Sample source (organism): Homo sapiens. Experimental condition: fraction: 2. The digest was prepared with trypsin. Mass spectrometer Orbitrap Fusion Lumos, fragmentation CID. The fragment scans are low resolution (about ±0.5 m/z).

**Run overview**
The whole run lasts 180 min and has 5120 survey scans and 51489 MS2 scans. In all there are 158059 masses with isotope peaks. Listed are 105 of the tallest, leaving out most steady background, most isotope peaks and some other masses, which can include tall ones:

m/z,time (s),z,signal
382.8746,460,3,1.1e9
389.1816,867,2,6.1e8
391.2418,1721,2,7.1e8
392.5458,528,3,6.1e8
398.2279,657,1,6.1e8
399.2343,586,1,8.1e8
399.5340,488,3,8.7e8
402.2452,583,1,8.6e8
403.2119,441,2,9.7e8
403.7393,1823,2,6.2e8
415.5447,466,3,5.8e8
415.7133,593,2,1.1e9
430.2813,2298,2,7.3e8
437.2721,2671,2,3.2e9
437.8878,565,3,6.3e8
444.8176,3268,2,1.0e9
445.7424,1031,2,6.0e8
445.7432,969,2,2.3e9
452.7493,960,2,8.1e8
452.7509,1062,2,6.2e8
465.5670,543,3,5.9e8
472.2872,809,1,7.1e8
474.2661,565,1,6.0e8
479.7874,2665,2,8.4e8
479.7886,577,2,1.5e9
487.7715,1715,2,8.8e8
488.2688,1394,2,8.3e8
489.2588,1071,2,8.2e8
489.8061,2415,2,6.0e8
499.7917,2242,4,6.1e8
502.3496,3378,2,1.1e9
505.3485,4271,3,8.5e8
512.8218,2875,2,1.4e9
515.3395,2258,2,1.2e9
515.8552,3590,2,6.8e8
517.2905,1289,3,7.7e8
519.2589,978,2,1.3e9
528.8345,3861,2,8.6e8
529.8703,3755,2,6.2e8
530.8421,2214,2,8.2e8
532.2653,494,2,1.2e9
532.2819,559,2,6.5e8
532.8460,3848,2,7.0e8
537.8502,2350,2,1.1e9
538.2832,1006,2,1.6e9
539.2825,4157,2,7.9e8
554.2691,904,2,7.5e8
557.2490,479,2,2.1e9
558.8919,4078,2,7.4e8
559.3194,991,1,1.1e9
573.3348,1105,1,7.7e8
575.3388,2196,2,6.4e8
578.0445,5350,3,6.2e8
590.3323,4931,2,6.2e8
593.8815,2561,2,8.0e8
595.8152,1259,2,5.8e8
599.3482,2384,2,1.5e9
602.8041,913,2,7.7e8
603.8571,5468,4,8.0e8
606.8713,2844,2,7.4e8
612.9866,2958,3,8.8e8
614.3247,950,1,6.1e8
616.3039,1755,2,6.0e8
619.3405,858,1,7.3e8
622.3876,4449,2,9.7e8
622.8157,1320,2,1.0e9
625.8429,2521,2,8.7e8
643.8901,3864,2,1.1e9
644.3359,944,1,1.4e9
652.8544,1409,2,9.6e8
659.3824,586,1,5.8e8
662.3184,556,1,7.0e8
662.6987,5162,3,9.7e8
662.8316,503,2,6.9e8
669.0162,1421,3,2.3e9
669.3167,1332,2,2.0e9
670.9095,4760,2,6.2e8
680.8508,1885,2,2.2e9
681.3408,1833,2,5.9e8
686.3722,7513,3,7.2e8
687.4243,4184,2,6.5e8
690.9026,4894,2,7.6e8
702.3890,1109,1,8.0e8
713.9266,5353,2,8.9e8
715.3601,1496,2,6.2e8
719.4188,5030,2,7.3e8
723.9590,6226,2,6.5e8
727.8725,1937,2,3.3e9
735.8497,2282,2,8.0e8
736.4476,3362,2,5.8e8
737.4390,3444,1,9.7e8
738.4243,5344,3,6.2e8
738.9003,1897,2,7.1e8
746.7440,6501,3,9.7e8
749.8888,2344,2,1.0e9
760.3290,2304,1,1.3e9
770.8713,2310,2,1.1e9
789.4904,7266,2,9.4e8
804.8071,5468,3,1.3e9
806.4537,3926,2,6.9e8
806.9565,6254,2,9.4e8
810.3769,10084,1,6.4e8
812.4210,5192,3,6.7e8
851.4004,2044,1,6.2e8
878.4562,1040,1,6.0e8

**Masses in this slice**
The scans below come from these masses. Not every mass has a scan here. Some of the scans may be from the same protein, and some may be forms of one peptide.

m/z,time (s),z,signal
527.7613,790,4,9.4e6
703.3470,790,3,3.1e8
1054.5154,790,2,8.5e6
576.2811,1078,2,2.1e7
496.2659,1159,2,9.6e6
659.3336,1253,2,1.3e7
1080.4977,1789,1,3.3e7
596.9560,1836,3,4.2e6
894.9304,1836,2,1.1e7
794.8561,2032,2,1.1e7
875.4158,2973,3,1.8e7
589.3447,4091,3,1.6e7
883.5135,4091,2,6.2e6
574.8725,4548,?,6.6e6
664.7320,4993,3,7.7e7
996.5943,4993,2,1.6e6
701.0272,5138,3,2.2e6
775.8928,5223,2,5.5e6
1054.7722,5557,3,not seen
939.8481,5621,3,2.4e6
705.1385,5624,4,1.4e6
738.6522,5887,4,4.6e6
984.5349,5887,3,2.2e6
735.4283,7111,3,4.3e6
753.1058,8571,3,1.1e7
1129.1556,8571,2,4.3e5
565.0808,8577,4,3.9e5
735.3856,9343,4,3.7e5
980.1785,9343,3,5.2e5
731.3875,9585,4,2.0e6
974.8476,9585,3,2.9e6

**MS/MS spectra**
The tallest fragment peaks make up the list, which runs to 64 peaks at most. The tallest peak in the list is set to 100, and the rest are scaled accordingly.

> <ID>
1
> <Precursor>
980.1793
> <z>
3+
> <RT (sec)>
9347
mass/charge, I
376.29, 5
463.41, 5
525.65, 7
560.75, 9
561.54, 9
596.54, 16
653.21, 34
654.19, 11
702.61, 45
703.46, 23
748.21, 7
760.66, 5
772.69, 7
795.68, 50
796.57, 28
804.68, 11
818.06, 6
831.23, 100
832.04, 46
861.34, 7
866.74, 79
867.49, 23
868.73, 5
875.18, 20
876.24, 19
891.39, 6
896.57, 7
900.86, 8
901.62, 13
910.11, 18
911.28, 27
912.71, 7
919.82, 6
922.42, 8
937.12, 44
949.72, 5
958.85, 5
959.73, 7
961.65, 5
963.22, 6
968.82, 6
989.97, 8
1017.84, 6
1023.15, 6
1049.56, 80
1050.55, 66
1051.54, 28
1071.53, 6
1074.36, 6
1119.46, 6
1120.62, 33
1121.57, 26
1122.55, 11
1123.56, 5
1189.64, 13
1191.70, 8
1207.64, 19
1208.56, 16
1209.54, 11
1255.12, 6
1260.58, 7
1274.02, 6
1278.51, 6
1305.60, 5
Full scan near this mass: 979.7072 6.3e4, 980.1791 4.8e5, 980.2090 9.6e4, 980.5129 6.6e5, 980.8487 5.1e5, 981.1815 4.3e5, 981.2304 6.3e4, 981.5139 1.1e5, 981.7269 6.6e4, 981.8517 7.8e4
Assigned peaks:
* 376.29 = y1 +K[TMT6plex]
* 463.41 = y2 +S
* 1207.64 = y9
* 818.06 = y14²⁺
* 1191.70 = b10
* 596.54 = b10²⁺
* 702.61 = b12²⁺ +LV
* 795.68 = b14²⁺ +DA
* 831.23 = b15²⁺ +A
* 866.74 = b16²⁺ +A
* 1260.58 = y10-H2O
* 560.75 = y8²⁺ or b9²⁺
* 910.11 = y16²⁺ or b17²⁺
* 1049.56 = y7 or b8
* 1120.62 = y8 or b9
* 1208.56 = y9 isotope
Hits:
#1 [TMT6plex]-YNTAADALAALVDAAASAPQM[Oxidation]DVSK[TMT6plex] (prob. 90%)

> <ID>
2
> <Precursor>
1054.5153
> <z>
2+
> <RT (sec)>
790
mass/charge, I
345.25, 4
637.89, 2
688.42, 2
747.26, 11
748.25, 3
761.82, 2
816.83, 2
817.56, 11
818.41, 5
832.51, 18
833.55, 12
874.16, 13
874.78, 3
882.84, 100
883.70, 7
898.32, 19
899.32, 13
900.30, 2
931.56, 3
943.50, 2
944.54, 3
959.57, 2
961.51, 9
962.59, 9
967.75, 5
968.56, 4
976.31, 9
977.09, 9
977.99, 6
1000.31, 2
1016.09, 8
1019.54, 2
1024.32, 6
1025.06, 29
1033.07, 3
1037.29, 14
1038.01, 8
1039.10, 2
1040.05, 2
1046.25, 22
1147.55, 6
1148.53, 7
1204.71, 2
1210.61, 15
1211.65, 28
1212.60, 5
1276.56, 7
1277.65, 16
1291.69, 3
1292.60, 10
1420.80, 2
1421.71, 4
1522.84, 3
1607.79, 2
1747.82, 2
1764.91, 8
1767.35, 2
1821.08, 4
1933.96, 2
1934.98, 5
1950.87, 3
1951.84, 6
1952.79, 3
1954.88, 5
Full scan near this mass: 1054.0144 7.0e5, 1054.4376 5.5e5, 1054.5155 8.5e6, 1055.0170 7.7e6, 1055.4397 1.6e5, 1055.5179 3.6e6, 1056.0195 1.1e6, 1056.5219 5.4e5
Assigned peaks:
* 832.51 = y5
* 961.51 = y6 +E
* 1204.71 = y8 +NE
* 1291.69 = y9 +S
* 882.84 = y14²⁺
* 345.25 = b1 +[TMT6plex]-D
* 688.42 = b5
* 817.56 = b6 +E
* 1147.55 = b9 +SNE
* 1276.56 = b10 +E
* 1933.96 = b14
* 943.50 = y6-H2O
* 944.54 = y6-NH3
* 818.41 = b6 isotope
* 833.55 = y5 isotope
Hits:
#1 [TMT6plex]-DGGQTESNEEGK[TMT6plex]ENR (prob. 99%)

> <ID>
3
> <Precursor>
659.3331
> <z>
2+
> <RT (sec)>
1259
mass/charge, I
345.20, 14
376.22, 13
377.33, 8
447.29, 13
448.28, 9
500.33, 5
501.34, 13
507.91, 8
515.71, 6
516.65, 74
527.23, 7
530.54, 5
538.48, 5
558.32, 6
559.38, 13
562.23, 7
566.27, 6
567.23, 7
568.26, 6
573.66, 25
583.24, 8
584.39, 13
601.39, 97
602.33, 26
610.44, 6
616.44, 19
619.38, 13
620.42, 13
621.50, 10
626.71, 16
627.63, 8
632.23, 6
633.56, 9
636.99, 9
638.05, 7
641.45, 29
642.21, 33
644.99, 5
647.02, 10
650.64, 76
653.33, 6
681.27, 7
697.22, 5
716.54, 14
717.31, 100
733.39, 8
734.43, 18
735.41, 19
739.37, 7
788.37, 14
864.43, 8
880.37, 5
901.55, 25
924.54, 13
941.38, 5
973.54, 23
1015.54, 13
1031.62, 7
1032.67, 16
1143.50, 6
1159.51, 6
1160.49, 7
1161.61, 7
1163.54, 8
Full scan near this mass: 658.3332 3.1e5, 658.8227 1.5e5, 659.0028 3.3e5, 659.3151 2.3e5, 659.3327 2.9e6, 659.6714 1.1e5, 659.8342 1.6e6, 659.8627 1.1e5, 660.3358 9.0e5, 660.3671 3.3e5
Assigned peaks:
* 601.39 = y5
* 716.54 = y6 +D
* 973.54 = y8 +QE
* 345.20 = b1 +[TMT6plex]-D
* 602.33 = b3 +QE
* 717.31 = b4 +D
* 788.37 = b5 +A
* 901.55 = b6 +L
* 1015.54 = b7 +N
* 1143.50 = b8 +Q
* 584.39 = b3-H2O or y5-NH3
* 650.64 = p-H2O²⁺
Hits:
#1 [TMT6plex]-DQEDALNQR (prob. 99%)

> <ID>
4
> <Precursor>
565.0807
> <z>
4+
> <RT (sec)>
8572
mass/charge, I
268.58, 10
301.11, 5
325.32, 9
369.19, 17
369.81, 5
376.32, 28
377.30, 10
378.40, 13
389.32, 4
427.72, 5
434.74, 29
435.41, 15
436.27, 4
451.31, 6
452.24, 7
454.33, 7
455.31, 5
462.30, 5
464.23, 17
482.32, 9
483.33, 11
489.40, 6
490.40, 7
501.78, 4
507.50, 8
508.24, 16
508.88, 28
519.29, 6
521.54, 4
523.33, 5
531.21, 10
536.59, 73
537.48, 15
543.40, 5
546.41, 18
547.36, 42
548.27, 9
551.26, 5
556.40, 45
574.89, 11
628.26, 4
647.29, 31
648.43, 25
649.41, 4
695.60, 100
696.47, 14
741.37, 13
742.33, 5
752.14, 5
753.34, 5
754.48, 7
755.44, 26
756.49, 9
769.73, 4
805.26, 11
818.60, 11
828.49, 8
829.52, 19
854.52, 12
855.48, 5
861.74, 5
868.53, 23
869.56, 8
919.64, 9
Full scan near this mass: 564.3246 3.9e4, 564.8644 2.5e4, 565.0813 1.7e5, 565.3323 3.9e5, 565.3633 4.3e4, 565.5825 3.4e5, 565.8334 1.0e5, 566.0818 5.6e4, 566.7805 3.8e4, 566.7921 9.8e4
Assigned peaks:
* 376.32 = y1 +K[TMT6plex]
* 536.59 = y2 +C[Carbamidomethyl]
* 325.32 = y3²⁺ +I
* 647.29 = y10²⁺
* 695.60 = y11²⁺ +P
* 752.14 = y12²⁺ +L
* 755.44 = b5
* 868.53 = b6 +L
* 741.37 = b12²⁺
* 805.26 = b14²⁺ +GA
* 861.74 = b15²⁺ +I
* 519.29 = y2-NH3
* 377.30 = y1 isotope
* 537.48 = y2 isotope
* 756.49 = b5 isotope
* 869.56 = b6 isotope
Hits:
#1 [TMT6plex]-DLPTVLPPGFTIGAIC[Carbamidomethyl]K[TMT6plex] (prob. 90%)

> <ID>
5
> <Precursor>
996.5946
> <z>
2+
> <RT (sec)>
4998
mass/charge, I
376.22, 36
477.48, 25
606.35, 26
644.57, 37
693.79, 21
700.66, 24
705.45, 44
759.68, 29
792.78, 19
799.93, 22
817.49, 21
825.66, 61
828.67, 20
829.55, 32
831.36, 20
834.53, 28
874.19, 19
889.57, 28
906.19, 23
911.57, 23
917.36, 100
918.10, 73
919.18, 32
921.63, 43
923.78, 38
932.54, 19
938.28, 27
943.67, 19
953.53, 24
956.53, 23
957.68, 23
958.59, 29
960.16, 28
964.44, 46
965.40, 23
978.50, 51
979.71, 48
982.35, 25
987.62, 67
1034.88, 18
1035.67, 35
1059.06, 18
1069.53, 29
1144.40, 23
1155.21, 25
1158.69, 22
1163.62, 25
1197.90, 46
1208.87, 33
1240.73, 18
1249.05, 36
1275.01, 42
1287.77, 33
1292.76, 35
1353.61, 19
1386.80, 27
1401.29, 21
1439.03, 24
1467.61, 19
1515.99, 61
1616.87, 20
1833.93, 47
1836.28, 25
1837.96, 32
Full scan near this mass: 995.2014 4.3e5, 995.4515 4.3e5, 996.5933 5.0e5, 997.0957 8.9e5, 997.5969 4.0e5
Assigned peaks:
* 376.22 = y1 +K[TMT6plex]
* 477.48 = y2 +T
* 606.35 = y3 +E
* 705.45 = y4 +V
* 834.53 = y5 +E
* 921.63 = y6 +S
* 1163.62 = y8 +EL
* 1292.76 = y9 +E
* 825.66 = y10²⁺ +K[TMT6plex]
* 700.66 = b2 +[TMT6plex]-LK[TMT6plex]
* 829.55 = b3 +E
* 958.59 = b4 +E
* 1158.69 = b6 +LS
* 1287.77 = b7 +E
* 644.57 = b7²⁺
* 1386.80 = b8 +V
* 1515.99 = b9 +E
* 1616.87 = b10 +T
* 817.49 = y5-NH3
* 987.62 = p-H2O²⁺
Hits:
#1 [TMT6plex]-LK[TMT6plex]EELSEVETK[TMT6plex] (prob. 99%)

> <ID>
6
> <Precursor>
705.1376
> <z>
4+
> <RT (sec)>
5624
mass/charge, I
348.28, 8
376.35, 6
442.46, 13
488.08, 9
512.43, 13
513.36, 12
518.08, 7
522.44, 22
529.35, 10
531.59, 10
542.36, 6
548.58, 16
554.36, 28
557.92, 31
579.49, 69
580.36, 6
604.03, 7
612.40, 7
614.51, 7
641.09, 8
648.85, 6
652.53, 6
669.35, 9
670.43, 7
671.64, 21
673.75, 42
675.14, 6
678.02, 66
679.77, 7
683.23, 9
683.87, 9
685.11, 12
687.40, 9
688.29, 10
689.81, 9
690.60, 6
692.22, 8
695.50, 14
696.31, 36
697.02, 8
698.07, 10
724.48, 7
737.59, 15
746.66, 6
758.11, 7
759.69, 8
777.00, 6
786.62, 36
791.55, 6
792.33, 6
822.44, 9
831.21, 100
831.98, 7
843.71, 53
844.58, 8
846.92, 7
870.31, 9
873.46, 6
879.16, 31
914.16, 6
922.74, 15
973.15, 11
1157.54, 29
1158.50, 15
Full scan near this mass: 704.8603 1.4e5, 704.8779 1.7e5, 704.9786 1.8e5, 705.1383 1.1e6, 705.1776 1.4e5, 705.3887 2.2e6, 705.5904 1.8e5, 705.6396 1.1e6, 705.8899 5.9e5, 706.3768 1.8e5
Assigned peaks:
* 678.02 = y5
* 1157.54 = y10
* 579.49 = y10²⁺
* 758.11 = y11²⁺ +K[TMT6plex]
* 786.62 = y12²⁺ +G
* 843.71 = y13²⁺ +N
* 879.16 = y14²⁺ +A
* 922.74 = y15²⁺ +S
* 973.15 = y16²⁺ +T
* 442.46 = b2 +[TMT6plex]-VL
* 612.40 = b4 +VA
* 873.46 = b6 +TC[Carbamidomethyl]
* 652.53 = b11²⁺
* 831.21 = b12²⁺ +K[TMT6plex]
* 695.50 = b5-H2O
* 1158.50 = y10 isotope
Hits:
#1 [TMT6plex]-VLVATC[Carbamidomethyl]TSANGK[TMT6plex]PPSVVSWETR (prob. 99%)

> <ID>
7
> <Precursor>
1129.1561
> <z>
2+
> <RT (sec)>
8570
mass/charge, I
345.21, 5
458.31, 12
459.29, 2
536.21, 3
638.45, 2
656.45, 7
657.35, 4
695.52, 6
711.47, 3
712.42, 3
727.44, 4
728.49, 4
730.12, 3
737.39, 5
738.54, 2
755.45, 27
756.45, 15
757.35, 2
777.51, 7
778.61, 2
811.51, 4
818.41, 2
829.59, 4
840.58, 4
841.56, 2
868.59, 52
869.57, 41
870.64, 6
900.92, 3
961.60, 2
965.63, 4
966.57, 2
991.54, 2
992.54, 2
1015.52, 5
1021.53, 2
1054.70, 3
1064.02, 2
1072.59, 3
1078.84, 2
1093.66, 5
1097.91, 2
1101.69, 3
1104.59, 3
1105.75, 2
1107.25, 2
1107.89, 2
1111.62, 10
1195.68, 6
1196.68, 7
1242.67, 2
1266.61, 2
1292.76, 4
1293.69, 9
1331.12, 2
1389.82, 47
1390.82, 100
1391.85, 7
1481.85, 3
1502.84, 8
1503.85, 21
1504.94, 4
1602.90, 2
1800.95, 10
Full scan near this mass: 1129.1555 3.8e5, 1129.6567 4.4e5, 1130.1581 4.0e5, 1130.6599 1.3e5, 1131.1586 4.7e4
The same neutral mass as scan 4, at another charge and at about the same time. Shared peaks include scan 4's b5, b6, y2 and y11²⁺.
Assigned peaks:
* 536.21 = y2 +C[Carbamidomethyl]K[TMT6plex]
* 777.51 = y5 +GAI
* 991.54 = y7 +TI
* 1195.68 = y9 +GF
* 1292.76 = y10 +P
* 1389.82 = y11 +P
* 695.52 = y11²⁺
* 1502.84 = y12 +L
* 345.21 = b1 +[TMT6plex]-D
* 458.31 = b2 +L
* 656.45 = b4 +PT
* 755.45 = b5 +V
* 868.59 = b6 +L
* 965.63 = b7 +P
* 1266.61 = b10 +PGF
* 638.45 = b4-H2O
* 737.39 = b5-H2O
* 1101.69 = b9-H2O
* 727.44 = a5
* 840.58 = a6
* 459.29 = b2 isotope
* 738.54 = b5-H2O isotope
* 756.45 = b5 isotope
* 778.61 = y5 isotope
* 966.57 = b7 isotope
Hits:
#1 [TMT6plex]-DLPTVLPPGFTIGAIC[Carbamidomethyl]K[TMT6plex] (prob. 99%)

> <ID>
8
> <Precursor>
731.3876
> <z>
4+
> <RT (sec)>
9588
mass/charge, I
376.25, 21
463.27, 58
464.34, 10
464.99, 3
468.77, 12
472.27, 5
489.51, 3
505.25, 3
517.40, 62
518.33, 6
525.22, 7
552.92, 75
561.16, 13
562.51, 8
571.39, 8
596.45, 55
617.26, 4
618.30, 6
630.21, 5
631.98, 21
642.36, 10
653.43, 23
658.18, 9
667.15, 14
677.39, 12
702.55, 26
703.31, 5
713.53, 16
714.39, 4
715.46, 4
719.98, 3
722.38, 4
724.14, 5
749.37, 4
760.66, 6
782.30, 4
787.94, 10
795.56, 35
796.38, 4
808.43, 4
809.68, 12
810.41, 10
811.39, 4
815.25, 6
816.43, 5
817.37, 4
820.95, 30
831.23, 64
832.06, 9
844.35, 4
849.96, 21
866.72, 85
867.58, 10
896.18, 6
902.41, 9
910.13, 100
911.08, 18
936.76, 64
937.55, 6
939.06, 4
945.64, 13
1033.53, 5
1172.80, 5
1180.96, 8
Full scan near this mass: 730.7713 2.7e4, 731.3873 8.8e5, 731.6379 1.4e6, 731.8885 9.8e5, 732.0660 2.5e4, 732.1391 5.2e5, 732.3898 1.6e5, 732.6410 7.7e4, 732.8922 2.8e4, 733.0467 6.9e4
Against scan 1, the neutral mass is about 15.99 Da lighter. Recurring here: that scan's b12²⁺, b14²⁺, b15²⁺, y1 and y2. Moved by the same mass, divided by the ion's charge: scan 1's y14²⁺ to 810.41.
Assigned peaks:
* 376.25 = y1 +K[TMT6plex]
* 463.27 = y2 +S
* 562.51 = y3 +V
* 677.39 = y4 +D
* 808.43 = y5 +M
* 1033.53 = y7 +PQ
* 517.40 = y7²⁺
* 552.92 = y8²⁺ +A
* 631.98 = y10²⁺ +AS
* 810.41 = y14²⁺
* 902.41 = y16²⁺ +AL
* 702.55 = b12²⁺
* 795.56 = b14²⁺ +DA
* 831.23 = b15²⁺ +A
* 910.13 = b17²⁺ +AS
* 945.64 = b18²⁺ +A
* 1180.96 = b22²⁺
* 722.38 = a5
* 468.77 = y6²⁺ or b7²⁺
* 596.45 = y9²⁺ or b10²⁺
* 866.72 = y15²⁺ or b16²⁺
* 464.34 = y2 isotope
Hits:
#1 [TMT6plex]-YNTAADALAALVDAAASAPQMDVSK[TMT6plex] (prob. 99%)

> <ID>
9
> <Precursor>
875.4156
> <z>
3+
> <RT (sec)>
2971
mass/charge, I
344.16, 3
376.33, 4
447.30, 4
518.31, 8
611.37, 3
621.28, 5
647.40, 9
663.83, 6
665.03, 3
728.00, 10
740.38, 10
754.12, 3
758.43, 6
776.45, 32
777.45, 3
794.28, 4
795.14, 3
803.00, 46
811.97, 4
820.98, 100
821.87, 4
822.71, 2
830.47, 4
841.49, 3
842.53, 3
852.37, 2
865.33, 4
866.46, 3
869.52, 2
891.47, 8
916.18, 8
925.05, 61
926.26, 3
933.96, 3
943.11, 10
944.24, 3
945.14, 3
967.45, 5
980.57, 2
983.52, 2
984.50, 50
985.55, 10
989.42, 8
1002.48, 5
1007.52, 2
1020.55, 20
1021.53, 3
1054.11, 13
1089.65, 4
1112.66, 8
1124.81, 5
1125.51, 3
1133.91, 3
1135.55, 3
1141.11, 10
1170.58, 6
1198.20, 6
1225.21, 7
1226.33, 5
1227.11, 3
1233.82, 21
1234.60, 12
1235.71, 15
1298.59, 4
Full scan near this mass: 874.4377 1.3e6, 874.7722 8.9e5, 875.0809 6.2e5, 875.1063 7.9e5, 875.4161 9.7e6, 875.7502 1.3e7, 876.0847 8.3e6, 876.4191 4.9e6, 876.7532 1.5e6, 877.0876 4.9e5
Assigned peaks:
* 376.33 = y1 +K[TMT6plex]
* 447.30 = y2 +A
* 518.31 = y3 +A
* 647.40 = y4 +E
* 776.45 = y5 +E
* 891.47 = y6 +D
* 1020.55 = y7 +E
* 1135.55 = y8 +D
* 1298.59 = y9 +Y
* 728.00 = y10²⁺ +R
* 820.98 = y12²⁺ +GE
* 943.11 = y14²⁺ +ED
* 1007.52 = y15²⁺ +E
* 1112.66 = y17²⁺ +PL
* 1141.11 = y18²⁺ +G
* 344.16 = b1 +[TMT6plex]-N
* 611.37 = b4 +GPL
* 740.38 = b5 +E
* 984.50 = b7 +ED
* 1170.58 = b9 +GE
* 663.83 = b10²⁺ +R
* 803.00 = b12²⁺ +YD
* 925.05 = b14²⁺ +ED
* 989.42 = b15²⁺ +E
* 1054.11 = b16²⁺ +E
* 1089.65 = b17²⁺ +A
* 758.43 = y5-H2O
* 1002.48 = y7-H2O
* 967.45 = b7-NH3
* 841.49 = a6
* 777.45 = y5 isotope
* 985.55 = b7 isotope
* 1021.53 = y7 isotope
Hits:
#1 [TMT6plex]-NGPLEEDGERYDEDEEAAK[TMT6plex] (prob. 99%)

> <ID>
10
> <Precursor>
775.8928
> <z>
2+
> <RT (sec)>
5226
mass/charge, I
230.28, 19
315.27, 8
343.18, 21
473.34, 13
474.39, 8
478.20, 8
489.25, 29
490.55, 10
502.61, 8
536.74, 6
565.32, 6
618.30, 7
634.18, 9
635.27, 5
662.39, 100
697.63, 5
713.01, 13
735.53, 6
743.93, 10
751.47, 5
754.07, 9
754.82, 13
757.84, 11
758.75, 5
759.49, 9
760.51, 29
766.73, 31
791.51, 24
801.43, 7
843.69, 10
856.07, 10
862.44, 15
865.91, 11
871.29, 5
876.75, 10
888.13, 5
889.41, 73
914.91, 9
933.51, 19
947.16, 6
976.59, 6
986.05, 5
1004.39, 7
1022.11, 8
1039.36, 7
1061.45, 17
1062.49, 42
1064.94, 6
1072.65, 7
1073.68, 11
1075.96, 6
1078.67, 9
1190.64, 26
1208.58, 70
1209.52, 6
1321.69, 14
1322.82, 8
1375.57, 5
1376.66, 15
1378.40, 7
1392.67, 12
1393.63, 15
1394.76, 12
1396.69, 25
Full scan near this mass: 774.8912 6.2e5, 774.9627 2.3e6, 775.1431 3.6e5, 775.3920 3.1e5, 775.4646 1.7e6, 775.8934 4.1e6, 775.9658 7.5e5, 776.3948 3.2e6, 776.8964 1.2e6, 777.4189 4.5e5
Assigned peaks:
* 489.25 = y3 +QWR
* 618.30 = y4 +E
* 760.51 = y6 +AA
* 889.41 = y7 +E
* 1004.39 = y8 +D
* 1061.45 = y9 +G
* 1208.58 = y10 +F
* 662.39 = b4
* 791.51 = b5 +E
* 862.44 = b6 +A
* 933.51 = b7 +A
* 1062.49 = b8 +E
* 1190.64 = b9 +Q
* 1376.66 = b10 +W
* 473.34 = b2-NH3
* 315.27 = a1
* 343.18 = b1 or y2-H2O
* 766.73 = p-H2O²⁺
* 1209.52 = y10 isotope
Hits:
#1 [TMT6plex]-LFGDEAAEQWR (prob. 99%)

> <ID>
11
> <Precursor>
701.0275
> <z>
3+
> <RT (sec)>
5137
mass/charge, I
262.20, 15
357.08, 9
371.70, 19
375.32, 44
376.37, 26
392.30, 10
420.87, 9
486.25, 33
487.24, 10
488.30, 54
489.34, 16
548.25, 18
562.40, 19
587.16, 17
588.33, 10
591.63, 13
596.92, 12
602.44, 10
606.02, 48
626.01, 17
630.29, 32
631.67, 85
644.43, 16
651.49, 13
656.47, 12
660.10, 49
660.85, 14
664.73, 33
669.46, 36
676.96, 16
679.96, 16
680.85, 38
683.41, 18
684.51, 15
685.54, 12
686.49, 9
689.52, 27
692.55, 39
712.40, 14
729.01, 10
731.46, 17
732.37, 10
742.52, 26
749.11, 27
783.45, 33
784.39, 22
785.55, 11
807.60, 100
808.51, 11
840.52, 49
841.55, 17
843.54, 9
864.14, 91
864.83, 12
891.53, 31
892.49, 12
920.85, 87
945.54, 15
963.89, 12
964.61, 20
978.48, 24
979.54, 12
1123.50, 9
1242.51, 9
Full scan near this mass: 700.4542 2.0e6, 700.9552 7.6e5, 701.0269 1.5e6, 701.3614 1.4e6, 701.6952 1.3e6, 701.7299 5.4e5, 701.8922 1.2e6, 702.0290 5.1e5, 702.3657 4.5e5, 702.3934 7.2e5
Assigned peaks:
* 262.20 = y2 +SR
* 375.32 = y3 +L
* 488.30 = y4 +I
* 644.43 = y6 +GV
* 731.46 = y7 +S
* 891.53 = y8 +C[Carbamidomethyl]
* 978.48 = y9 +S
* 631.67 = y11²⁺ +PW
* 660.10 = y12²⁺ +G
* 486.25 = b3 +[TMT6plex]-AGQ
* 712.40 = b5 +PE
* 783.45 = b6 +A
* 840.52 = b7 +G
* 1123.50 = b9 +PW
* 562.40 = b9²⁺
* 606.02 = b10²⁺ +S
* 807.60 = b14²⁺
* 864.14 = b15²⁺ +I
* 920.85 = b16²⁺ +L
* 963.89 = b17²⁺ +S
* 596.92 = b10-H2O²⁺
* 676.96 = b11-H2O²⁺
* 749.11 = b13-H2O²⁺
* 487.24 = b3 isotope
* 489.34 = y4 isotope
* 732.37 = y7 isotope
* 841.55 = b7 isotope
* 892.49 = y8 isotope
* 979.54 = y9 isotope
Hits:
#1 [TMT6plex]-AGQPEAGPWSC[Carbamidomethyl]SGVILSR (prob. 99%)

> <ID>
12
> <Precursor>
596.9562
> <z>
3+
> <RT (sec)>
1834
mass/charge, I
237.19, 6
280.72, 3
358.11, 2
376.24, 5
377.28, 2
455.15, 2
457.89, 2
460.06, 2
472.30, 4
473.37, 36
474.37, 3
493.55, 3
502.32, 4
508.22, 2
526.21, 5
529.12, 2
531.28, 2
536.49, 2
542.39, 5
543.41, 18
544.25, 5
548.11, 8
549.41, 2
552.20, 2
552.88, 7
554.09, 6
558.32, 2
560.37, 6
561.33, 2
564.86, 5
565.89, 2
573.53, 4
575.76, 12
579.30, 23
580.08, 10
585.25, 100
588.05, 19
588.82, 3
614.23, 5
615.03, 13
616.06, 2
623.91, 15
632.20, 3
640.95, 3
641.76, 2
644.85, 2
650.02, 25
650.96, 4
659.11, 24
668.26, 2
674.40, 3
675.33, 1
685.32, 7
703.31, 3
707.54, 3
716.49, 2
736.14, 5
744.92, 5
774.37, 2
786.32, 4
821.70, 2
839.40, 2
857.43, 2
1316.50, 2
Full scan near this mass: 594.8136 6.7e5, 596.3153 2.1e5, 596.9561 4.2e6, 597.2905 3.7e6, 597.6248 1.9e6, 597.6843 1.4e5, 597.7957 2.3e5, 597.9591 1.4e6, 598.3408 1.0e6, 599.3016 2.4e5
Assigned peaks:
* 376.24 = y1 +K[TMT6plex]
* 473.37 = y2 +P
* 237.19 = y2²⁺
* 560.37 = y3 +S
* 280.72 = y3²⁺
* 674.40 = y4 +N
* 502.32 = y7²⁺ +AEE
* 552.88 = y8²⁺ +T
* 588.05 = y9²⁺ +A
* 623.91 = y10²⁺ +A
* 716.49 = y12²⁺ +NA
* 744.92 = y13²⁺ +G
* 358.11 = b4
* 472.30 = b5 +N
* 614.23 = b7 +AA
* 685.32 = b8 +A
* 786.32 = b9 +T
* 857.43 = b10 +A
* 558.32 = b12²⁺ +EE
* 542.39 = y3-H2O
* 579.30 = y9-H2O²⁺
* 526.21 = b6-NH3
* 668.26 = b8-NH3
* 650.02 = b14-H2O²⁺
* 543.41 = y3-NH3 or b6
* 615.03 = y10-H2O²⁺ or b13²⁺
* 659.11 = b14²⁺ or y11²⁺
* 377.28 = y1 isotope
* 474.37 = y2 isotope
* 561.33 = y3 isotope
* 675.33 = y4 isotope
Hits:
#1 [Acetyl]-SGNGNAAATAEENSPK[TMT6plex] (prob. 99%)

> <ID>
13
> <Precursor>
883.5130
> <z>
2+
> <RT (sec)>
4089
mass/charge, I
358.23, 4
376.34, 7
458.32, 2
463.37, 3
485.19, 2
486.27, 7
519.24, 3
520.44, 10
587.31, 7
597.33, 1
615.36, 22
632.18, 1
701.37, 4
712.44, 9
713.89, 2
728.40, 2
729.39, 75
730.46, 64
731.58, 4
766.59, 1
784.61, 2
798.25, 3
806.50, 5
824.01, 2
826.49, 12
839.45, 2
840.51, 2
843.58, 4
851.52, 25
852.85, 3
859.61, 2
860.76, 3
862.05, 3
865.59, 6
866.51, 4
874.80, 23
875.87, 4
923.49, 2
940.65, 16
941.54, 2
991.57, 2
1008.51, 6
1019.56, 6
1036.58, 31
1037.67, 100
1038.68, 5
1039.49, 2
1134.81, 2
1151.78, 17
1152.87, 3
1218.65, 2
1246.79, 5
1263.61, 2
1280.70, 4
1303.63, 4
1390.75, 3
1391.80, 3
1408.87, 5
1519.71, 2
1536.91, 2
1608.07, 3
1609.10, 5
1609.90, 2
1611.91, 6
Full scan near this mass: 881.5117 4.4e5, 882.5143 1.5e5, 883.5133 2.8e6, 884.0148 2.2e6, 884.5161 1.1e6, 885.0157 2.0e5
Assigned peaks:
* 376.34 = y1 +K[TMT6plex]
* 463.37 = y2 +S
* 520.44 = y3 +G
* 843.58 = y6 +LPL
* 940.65 = y7 +P
* 1037.67 = y8 +P
* 1151.78 = y9 +N
* 1280.70 = y10 +E
* 1408.87 = y11 +Q
* 358.23 = b1 +[TMT6plex]-Q
* 486.27 = b2 +Q
* 615.36 = b3 +E
* 729.39 = b4 +N
* 826.49 = b5 +P
* 923.49 = b6 +P
* 1036.58 = b7 +L
* 1246.79 = b9 +PL
* 1303.63 = b10 +G
* 597.33 = b3-H2O
* 1019.56 = b7-NH3
* 458.32 = a2
* 587.31 = a3
* 701.37 = a4
* 712.44 = b4-NH3 or y5-H2O
* 874.80 = p-H2O²⁺
* 941.54 = y7 isotope
* 1038.68 = y8 isotope
* 1152.87 = y9 isotope
Hits:
#1 [TMT6plex]-QQENPPLPLGSK[TMT6plex] (prob. 99%)

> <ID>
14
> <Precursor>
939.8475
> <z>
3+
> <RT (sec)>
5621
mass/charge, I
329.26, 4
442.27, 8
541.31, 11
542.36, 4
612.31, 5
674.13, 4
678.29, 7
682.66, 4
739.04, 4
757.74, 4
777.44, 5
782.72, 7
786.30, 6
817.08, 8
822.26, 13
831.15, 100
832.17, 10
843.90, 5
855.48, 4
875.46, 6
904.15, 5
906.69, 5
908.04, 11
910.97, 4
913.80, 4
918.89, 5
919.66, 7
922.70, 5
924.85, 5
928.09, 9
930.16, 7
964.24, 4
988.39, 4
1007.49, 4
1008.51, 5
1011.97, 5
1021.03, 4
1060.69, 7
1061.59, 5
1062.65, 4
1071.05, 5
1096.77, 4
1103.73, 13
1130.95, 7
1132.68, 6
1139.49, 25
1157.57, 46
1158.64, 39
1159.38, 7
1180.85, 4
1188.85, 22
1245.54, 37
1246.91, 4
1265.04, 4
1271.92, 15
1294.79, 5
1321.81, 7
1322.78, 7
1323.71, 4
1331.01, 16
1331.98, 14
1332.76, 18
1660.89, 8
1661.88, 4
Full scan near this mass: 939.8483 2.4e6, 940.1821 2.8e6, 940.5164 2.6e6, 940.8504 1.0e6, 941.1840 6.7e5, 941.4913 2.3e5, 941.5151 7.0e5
The same neutral mass as scan 6, in a different charge state and at about the same time. Recurring here: that scan's b2, b4, b12²⁺, y5, y10 and y12²⁺.
Assigned peaks:
* 678.29 = y5
* 1157.57 = y10
* 786.30 = y12²⁺ +GK[TMT6plex]
* 1103.73 = y18²⁺
* 1188.85 = y20²⁺ +VA
* 1245.54 = y21²⁺ +L
* 329.26 = b1 +[TMT6plex]-V
* 442.27 = b2 +L
* 541.31 = b3 +V
* 612.31 = b4 +A
* 1132.68 = b9
* 1660.89 = b12 +NGK[TMT6plex]
* 831.15 = b12²⁺
* 928.09 = b14²⁺ +PP
* 1021.03 = b16²⁺ +SV
* 1271.92 = b20²⁺
* 855.48 = b6-H2O
* 822.26 = b12-H2O²⁺ or b12-NH3²⁺
* 1139.49 = y10-H2O or y19²⁺
* 542.36 = b3 isotope
* 1158.64 = y10 isotope
* 1661.88 = b12 isotope
Hits:
#1 [TMT6plex]-VLVATC[Carbamidomethyl]TSANGK[TMT6plex]PPSVVSWETR (prob. 99%)

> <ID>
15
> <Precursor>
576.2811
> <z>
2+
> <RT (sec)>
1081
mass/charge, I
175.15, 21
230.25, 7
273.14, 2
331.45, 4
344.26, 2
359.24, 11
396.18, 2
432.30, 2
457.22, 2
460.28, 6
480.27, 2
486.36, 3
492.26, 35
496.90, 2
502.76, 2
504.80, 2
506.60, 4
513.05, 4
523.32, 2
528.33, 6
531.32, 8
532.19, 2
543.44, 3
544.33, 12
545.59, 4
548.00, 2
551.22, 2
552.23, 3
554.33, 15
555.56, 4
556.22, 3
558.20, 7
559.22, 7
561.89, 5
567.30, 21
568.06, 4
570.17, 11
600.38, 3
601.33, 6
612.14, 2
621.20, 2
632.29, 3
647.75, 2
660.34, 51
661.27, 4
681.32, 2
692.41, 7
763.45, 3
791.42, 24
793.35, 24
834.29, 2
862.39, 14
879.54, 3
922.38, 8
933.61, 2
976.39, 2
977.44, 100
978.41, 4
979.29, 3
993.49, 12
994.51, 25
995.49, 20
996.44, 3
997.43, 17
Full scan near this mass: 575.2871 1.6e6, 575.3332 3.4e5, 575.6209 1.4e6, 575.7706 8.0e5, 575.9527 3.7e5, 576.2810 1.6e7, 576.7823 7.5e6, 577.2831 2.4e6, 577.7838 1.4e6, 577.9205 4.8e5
Assigned peaks:
* 175.15 = y1 +R
* 492.26 = y4 +MAD
* 692.41 = y6 +AE
* 793.35 = y7 +T
* 359.24 = b1 +[TMT6plex]-E
* 460.28 = b2 +T
* 531.32 = b3 +A
* 660.34 = b4 +E
* 791.42 = b5 +M
* 862.39 = b6 +A
* 977.44 = b7 +D
* 273.14 = y2-NH3
* 344.26 = y3-NH3
* 432.30 = a2
* 763.45 = a5
* 567.30 = p-H2O²⁺
* 532.19 = b3 isotope
* 661.27 = b4 isotope
* 978.41 = b7 isotope
Hits:
#1 [TMT6plex]-ETAEMADR (prob. 99%)

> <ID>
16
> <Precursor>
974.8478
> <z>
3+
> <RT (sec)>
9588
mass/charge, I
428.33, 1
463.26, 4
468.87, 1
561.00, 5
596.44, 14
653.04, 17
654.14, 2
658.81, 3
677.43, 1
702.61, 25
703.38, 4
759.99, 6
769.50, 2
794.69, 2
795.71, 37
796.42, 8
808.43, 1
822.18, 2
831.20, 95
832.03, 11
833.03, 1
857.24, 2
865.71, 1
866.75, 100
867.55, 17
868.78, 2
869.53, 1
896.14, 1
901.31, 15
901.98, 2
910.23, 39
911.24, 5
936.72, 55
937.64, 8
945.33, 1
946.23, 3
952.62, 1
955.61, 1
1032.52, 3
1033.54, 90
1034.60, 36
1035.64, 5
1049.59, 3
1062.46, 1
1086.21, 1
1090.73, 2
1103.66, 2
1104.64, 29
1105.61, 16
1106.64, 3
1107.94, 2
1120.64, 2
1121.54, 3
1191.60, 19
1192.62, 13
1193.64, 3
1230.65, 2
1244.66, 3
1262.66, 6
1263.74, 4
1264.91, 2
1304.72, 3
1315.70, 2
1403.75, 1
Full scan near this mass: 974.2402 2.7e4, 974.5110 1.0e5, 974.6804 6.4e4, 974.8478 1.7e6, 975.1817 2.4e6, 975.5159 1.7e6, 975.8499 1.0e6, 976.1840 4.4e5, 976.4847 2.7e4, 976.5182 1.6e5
Same neutral mass as scan 8, at another charge and at about the same time. Recurring here: that scan's b12²⁺, b14²⁺, b15²⁺, b17²⁺, y2 and y7.
Assigned peaks:
* 463.26 = y2 +SK[TMT6plex]
* 1033.54 = y7
* 1104.64 = y8 +A
* 1262.66 = y10 +AS
* 1049.59 = b8
* 1304.72 = b11 +AAL
* 653.04 = b11²⁺
* 1403.75 = b12 +V
* 702.61 = b12²⁺
* 759.99 = b13²⁺ +D
* 795.71 = b14²⁺ +A
* 831.20 = b15²⁺ +A
* 910.23 = b17²⁺ +AS
* 1244.66 = y10-H2O
* 1032.52 = b8-NH3
* 596.44 = y9²⁺ or b10²⁺
* 866.75 = y15²⁺ or b16²⁺
* 936.72 = b18-H2O²⁺ or y6
* 1191.60 = y9 or b10
* 1034.60 = y7 isotope
* 1105.61 = y8 isotope
* 1263.74 = y10 isotope
Hits:
#1 [TMT6plex]-YNTAADALAALVDAAASAPQMDVSK[TMT6plex] (prob. 99%)

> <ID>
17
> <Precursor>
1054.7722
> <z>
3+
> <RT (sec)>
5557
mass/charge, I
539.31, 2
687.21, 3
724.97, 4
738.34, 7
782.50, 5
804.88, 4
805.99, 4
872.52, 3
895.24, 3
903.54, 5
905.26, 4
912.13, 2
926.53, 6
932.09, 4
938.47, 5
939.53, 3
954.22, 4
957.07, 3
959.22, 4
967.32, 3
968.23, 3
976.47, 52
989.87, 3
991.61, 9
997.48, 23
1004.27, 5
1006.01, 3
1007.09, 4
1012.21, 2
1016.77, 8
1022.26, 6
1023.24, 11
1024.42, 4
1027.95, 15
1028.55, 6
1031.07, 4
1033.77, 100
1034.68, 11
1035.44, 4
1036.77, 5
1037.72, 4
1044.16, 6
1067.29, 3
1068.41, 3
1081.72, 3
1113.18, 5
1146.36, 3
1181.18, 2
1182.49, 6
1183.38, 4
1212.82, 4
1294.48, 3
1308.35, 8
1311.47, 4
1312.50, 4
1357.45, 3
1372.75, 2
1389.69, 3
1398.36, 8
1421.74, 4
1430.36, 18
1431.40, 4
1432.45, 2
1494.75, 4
Assigned peaks:
* 938.47 = y7
* 1182.49 = y9 +DE
* 1311.47 = y10 +E
* 724.97 = y11²⁺ +H
* 782.50 = y12²⁺ +D
* 903.54 = y14²⁺ +LE
* 738.34 = b4
* 926.53 = b13²⁺
* 1113.18 = b16²⁺ +EDE
* 1372.75 = b20²⁺
* 1430.36 = b21²⁺ +D
* 1494.75 = b22²⁺ +E
* 1023.24 = y16-H2O²⁺
* 939.53 = y7 isotope
* 1183.38 = y9 isotope
* 1312.50 = y10 isotope
Hits:
#1 [TMT6plex]-TYEDM[Oxidation]TLEELEDHEDEFNEEDER (prob. 99%)

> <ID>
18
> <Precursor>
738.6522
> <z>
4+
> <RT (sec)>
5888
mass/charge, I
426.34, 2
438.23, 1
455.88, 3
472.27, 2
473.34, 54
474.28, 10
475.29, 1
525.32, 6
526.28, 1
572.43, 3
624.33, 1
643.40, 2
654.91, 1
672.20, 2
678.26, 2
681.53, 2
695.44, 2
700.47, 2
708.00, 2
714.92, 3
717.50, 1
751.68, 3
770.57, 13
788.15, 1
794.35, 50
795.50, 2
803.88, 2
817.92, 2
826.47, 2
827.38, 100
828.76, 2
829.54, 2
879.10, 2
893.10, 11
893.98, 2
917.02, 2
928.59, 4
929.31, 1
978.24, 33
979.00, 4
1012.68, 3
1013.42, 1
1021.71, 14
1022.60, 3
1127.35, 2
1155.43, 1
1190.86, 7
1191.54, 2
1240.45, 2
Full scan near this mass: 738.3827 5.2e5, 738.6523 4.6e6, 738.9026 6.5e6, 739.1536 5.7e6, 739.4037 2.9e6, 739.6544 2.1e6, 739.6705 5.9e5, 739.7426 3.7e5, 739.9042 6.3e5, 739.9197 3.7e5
Assigned peaks:
* 473.34 = y2 +PK[TMT6plex]
* 572.43 = y3 +V
* 455.88 = y7²⁺
* 714.92 = b10²⁺
* 827.38 = b13²⁺ +GPA
* 893.10 = b14²⁺ +M
* 928.59 = b15²⁺ +A
* 978.24 = b16²⁺ +V
* 1021.71 = b17²⁺ +S
* 1190.86 = b21²⁺
* 1240.45 = b22²⁺ +V
* 1012.68 = b17-H2O²⁺
* 474.28 = y2 isotope
Hits:
#1 [TMT6plex]-LGQEEVEEERGPAMAVSPLGAVPK[TMT6plex] (prob. 90%)

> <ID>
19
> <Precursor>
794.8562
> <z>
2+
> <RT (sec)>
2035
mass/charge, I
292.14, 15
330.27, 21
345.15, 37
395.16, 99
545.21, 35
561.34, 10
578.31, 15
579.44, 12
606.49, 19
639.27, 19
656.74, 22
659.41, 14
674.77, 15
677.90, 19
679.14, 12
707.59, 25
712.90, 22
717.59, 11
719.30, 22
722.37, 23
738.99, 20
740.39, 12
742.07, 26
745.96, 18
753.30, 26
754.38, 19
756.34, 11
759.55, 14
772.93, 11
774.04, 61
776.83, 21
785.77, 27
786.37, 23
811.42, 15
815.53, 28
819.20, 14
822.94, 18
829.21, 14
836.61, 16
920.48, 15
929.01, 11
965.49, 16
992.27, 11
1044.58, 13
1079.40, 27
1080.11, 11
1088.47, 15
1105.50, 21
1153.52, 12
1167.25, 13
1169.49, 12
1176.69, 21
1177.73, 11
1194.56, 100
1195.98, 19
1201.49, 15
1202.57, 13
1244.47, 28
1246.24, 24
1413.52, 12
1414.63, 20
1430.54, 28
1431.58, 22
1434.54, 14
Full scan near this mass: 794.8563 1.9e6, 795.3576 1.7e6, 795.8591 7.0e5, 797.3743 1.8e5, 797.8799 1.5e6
Assigned peaks:
* 395.16 = y3 +GYR
* 639.27 = y5 +ED
* 753.30 = y6 +N
* 1244.47 = y10
* 345.15 = b1 +[TMT6plex]-D
* 1079.40 = b7
* 1194.56 = b8 +D
* 1414.63 = b10 +GY
* 561.34 = b3-H2O
* 785.77 = p-H2O²⁺
Hits:
#1 [TMT6plex]-DSFQENEDGYR (prob. 99%)

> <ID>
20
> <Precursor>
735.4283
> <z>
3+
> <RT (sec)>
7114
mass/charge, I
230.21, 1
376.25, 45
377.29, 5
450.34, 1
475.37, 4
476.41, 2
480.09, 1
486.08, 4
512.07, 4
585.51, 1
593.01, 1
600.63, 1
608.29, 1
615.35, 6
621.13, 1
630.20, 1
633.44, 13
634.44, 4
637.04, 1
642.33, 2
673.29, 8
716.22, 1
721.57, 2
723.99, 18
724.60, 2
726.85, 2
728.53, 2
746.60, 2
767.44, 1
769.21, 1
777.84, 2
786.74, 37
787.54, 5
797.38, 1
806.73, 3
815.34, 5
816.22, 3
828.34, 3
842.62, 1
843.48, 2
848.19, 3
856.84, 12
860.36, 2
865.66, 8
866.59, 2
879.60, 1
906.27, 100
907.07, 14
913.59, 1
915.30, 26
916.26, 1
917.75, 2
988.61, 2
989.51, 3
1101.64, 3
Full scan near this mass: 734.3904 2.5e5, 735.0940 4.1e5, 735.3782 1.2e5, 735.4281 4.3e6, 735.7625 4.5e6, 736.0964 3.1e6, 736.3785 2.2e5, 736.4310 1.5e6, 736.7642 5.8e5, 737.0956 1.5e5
Assigned peaks:
* 376.25 = y1 +K[TMT6plex]
* 475.37 = y2 +V
* 633.44 = y4 +GT
* 746.60 = y5 +L
* 989.51 = y7 +EN
* 988.61 = b7
* 1101.64 = b8 +L
* 673.29 = b10²⁺ +NE
* 786.74 = b12²⁺ +NL
* 865.66 = b14²⁺ +GT
* 915.30 = b15²⁺ +V
* 615.35 = y4-H2O
* 906.27 = b15-H2O²⁺
* 856.84 = b14-H2O²⁺ or b14-NH3²⁺
* 377.29 = y1 isotope
* 476.41 = y2 isotope
* 634.44 = y4 isotope
Hits:
#1 [TMT6plex]-LTMQITALNENLGTVK[TMT6plex] (prob. 99%)

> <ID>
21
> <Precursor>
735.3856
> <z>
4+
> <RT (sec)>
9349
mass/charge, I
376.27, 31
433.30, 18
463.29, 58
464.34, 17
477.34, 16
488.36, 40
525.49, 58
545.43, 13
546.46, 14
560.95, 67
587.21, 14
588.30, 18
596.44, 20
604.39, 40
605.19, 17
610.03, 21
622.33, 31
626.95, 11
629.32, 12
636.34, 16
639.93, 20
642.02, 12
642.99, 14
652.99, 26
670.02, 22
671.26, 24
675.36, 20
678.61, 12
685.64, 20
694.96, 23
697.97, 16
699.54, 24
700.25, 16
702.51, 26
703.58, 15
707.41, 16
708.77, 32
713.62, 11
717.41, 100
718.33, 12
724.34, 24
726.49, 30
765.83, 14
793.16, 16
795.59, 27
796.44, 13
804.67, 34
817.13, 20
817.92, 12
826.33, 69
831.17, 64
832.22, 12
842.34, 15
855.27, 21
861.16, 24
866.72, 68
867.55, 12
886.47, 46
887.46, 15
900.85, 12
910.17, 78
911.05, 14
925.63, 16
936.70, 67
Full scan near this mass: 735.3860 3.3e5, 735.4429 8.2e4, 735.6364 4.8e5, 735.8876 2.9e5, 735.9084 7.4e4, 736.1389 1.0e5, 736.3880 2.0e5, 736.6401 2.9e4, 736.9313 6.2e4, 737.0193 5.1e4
Same neutral mass as scan 1, in a different charge state and at about the same time. Recurring here: that scan's b14²⁺, b15²⁺, b16²⁺, y1 and y2.
Assigned peaks:
* 376.27 = y1 +K[TMT6plex]
* 463.29 = y2 +S
* 604.39 = y9²⁺
* 795.59 = b14²⁺
* 831.17 = b15²⁺ +A
* 866.72 = b16²⁺ +A
* 525.49 = y7²⁺ or b8²⁺
* 560.95 = y8²⁺ or b9²⁺
* 910.17 = y16²⁺ or b17²⁺
* 464.34 = y2 isotope
Hits:
#1 [TMT6plex]-YNTAADALAALVDAAASAPQM[Oxidation]DVSK[TMT6plex] (prob. 90%)

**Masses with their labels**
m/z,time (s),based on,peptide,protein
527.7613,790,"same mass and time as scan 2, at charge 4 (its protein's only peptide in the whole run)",[TMT6plex]-DGGQTESNEEGK[TMT6plex]ENR,UBAP2L (rests on one peptide)
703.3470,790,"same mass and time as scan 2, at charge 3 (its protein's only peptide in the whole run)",[TMT6plex]-DGGQTESNEEGK[TMT6plex]ENR,UBAP2L (rests on one peptide)
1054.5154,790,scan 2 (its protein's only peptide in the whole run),[TMT6plex]-DGGQTESNEEGK[TMT6plex]ENR,UBAP2L (rests on one peptide)
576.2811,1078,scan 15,[TMT6plex]-ETAEMADR,RAPH1
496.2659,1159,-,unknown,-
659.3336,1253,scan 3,[TMT6plex]-DQEDALNQR,TUT7
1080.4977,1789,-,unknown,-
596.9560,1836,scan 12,[Acetyl]-SGNGNAAATAEENSPK[TMT6plex],HMBS
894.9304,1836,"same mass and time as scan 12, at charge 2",[Acetyl]-SGNGNAAATAEENSPK[TMT6plex],HMBS
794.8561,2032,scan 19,[TMT6plex]-DSFQENEDGYR,TUT7
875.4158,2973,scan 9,[TMT6plex]-NGPLEEDGERYDEDEEAAK[TMT6plex],GYS1
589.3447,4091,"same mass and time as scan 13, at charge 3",[TMT6plex]-QQENPPLPLGSK[TMT6plex],SPINT2
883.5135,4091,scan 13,[TMT6plex]-QQENPPLPLGSK[TMT6plex],SPINT2
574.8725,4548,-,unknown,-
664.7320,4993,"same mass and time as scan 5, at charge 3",[TMT6plex]-LK[TMT6plex]EELSEVETK[TMT6plex],EEA1
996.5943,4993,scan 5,[TMT6plex]-LK[TMT6plex]EELSEVETK[TMT6plex],EEA1
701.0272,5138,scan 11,[TMT6plex]-AGQPEAGPWSC[Carbamidomethyl]SGVILSR,TYSND1
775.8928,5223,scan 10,[TMT6plex]-LFGDEAAEQWR,TYSND1
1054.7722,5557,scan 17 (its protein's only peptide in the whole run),[TMT6plex]-TYEDM[Oxidation]TLEELEDHEDEFNEEDER,PDCL3 (rests on one peptide)
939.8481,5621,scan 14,[TMT6plex]-VLVATC[Carbamidomethyl]TSANGK[TMT6plex]PPSVVSWETR,NECTIN1
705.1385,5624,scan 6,[TMT6plex]-VLVATC[Carbamidomethyl]TSANGK[TMT6plex]PPSVVSWETR,NECTIN1
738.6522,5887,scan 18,[TMT6plex]-LGQEEVEEERGPAMAVSPLGAVPK[TMT6plex],TYSND1
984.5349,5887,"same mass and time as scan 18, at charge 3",[TMT6plex]-LGQEEVEEERGPAMAVSPLGAVPK[TMT6plex],TYSND1
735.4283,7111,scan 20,[TMT6plex]-LTMQITALNENLGTVK[TMT6plex],EEA1
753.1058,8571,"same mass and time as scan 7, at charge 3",[TMT6plex]-DLPTVLPPGFTIGAIC[Carbamidomethyl]K[TMT6plex],HMBS
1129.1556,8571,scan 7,[TMT6plex]-DLPTVLPPGFTIGAIC[Carbamidomethyl]K[TMT6plex],HMBS
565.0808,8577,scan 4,[TMT6plex]-DLPTVLPPGFTIGAIC[Carbamidomethyl]K[TMT6plex],HMBS
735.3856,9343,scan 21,[TMT6plex]-YNTAADALAALVDAAASAPQM[Oxidation]DVSK[TMT6plex],NCOR1
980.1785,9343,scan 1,[TMT6plex]-YNTAADALAALVDAAASAPQM[Oxidation]DVSK[TMT6plex],NCOR1
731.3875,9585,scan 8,[TMT6plex]-YNTAADALAALVDAAASAPQMDVSK[TMT6plex],NCOR1
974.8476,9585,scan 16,[TMT6plex]-YNTAADALAALVDAAASAPQMDVSK[TMT6plex],NCOR1

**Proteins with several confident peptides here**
- Scans 3 and 19: 2 peptides of Terminal uridylyltransferase 7 (TUT7, Q5VYS8). These scans cover residues 131-141 and 1371-1379 of its 1495 residues.
- Scans 4, 7 and 12: 2 peptides of Porphobilinogen deaminase (HMBS, P08397). These scans cover residues 2-17 and 99-115 of its 361 residues.
- Scans 5 and 20: 2 peptides of Early endosome antigen 1 (EEA1, Q15075). These scans cover residues 377-387 and 1239-1254 of its 1411 residues.
- Scans 10, 11 and 18: 3 peptides of Peroxisomal leader peptide-processing protease (TYSND1, Q2T9J0). These scans cover residues 24-41, 150-160 and 192-215 of its 566 residues.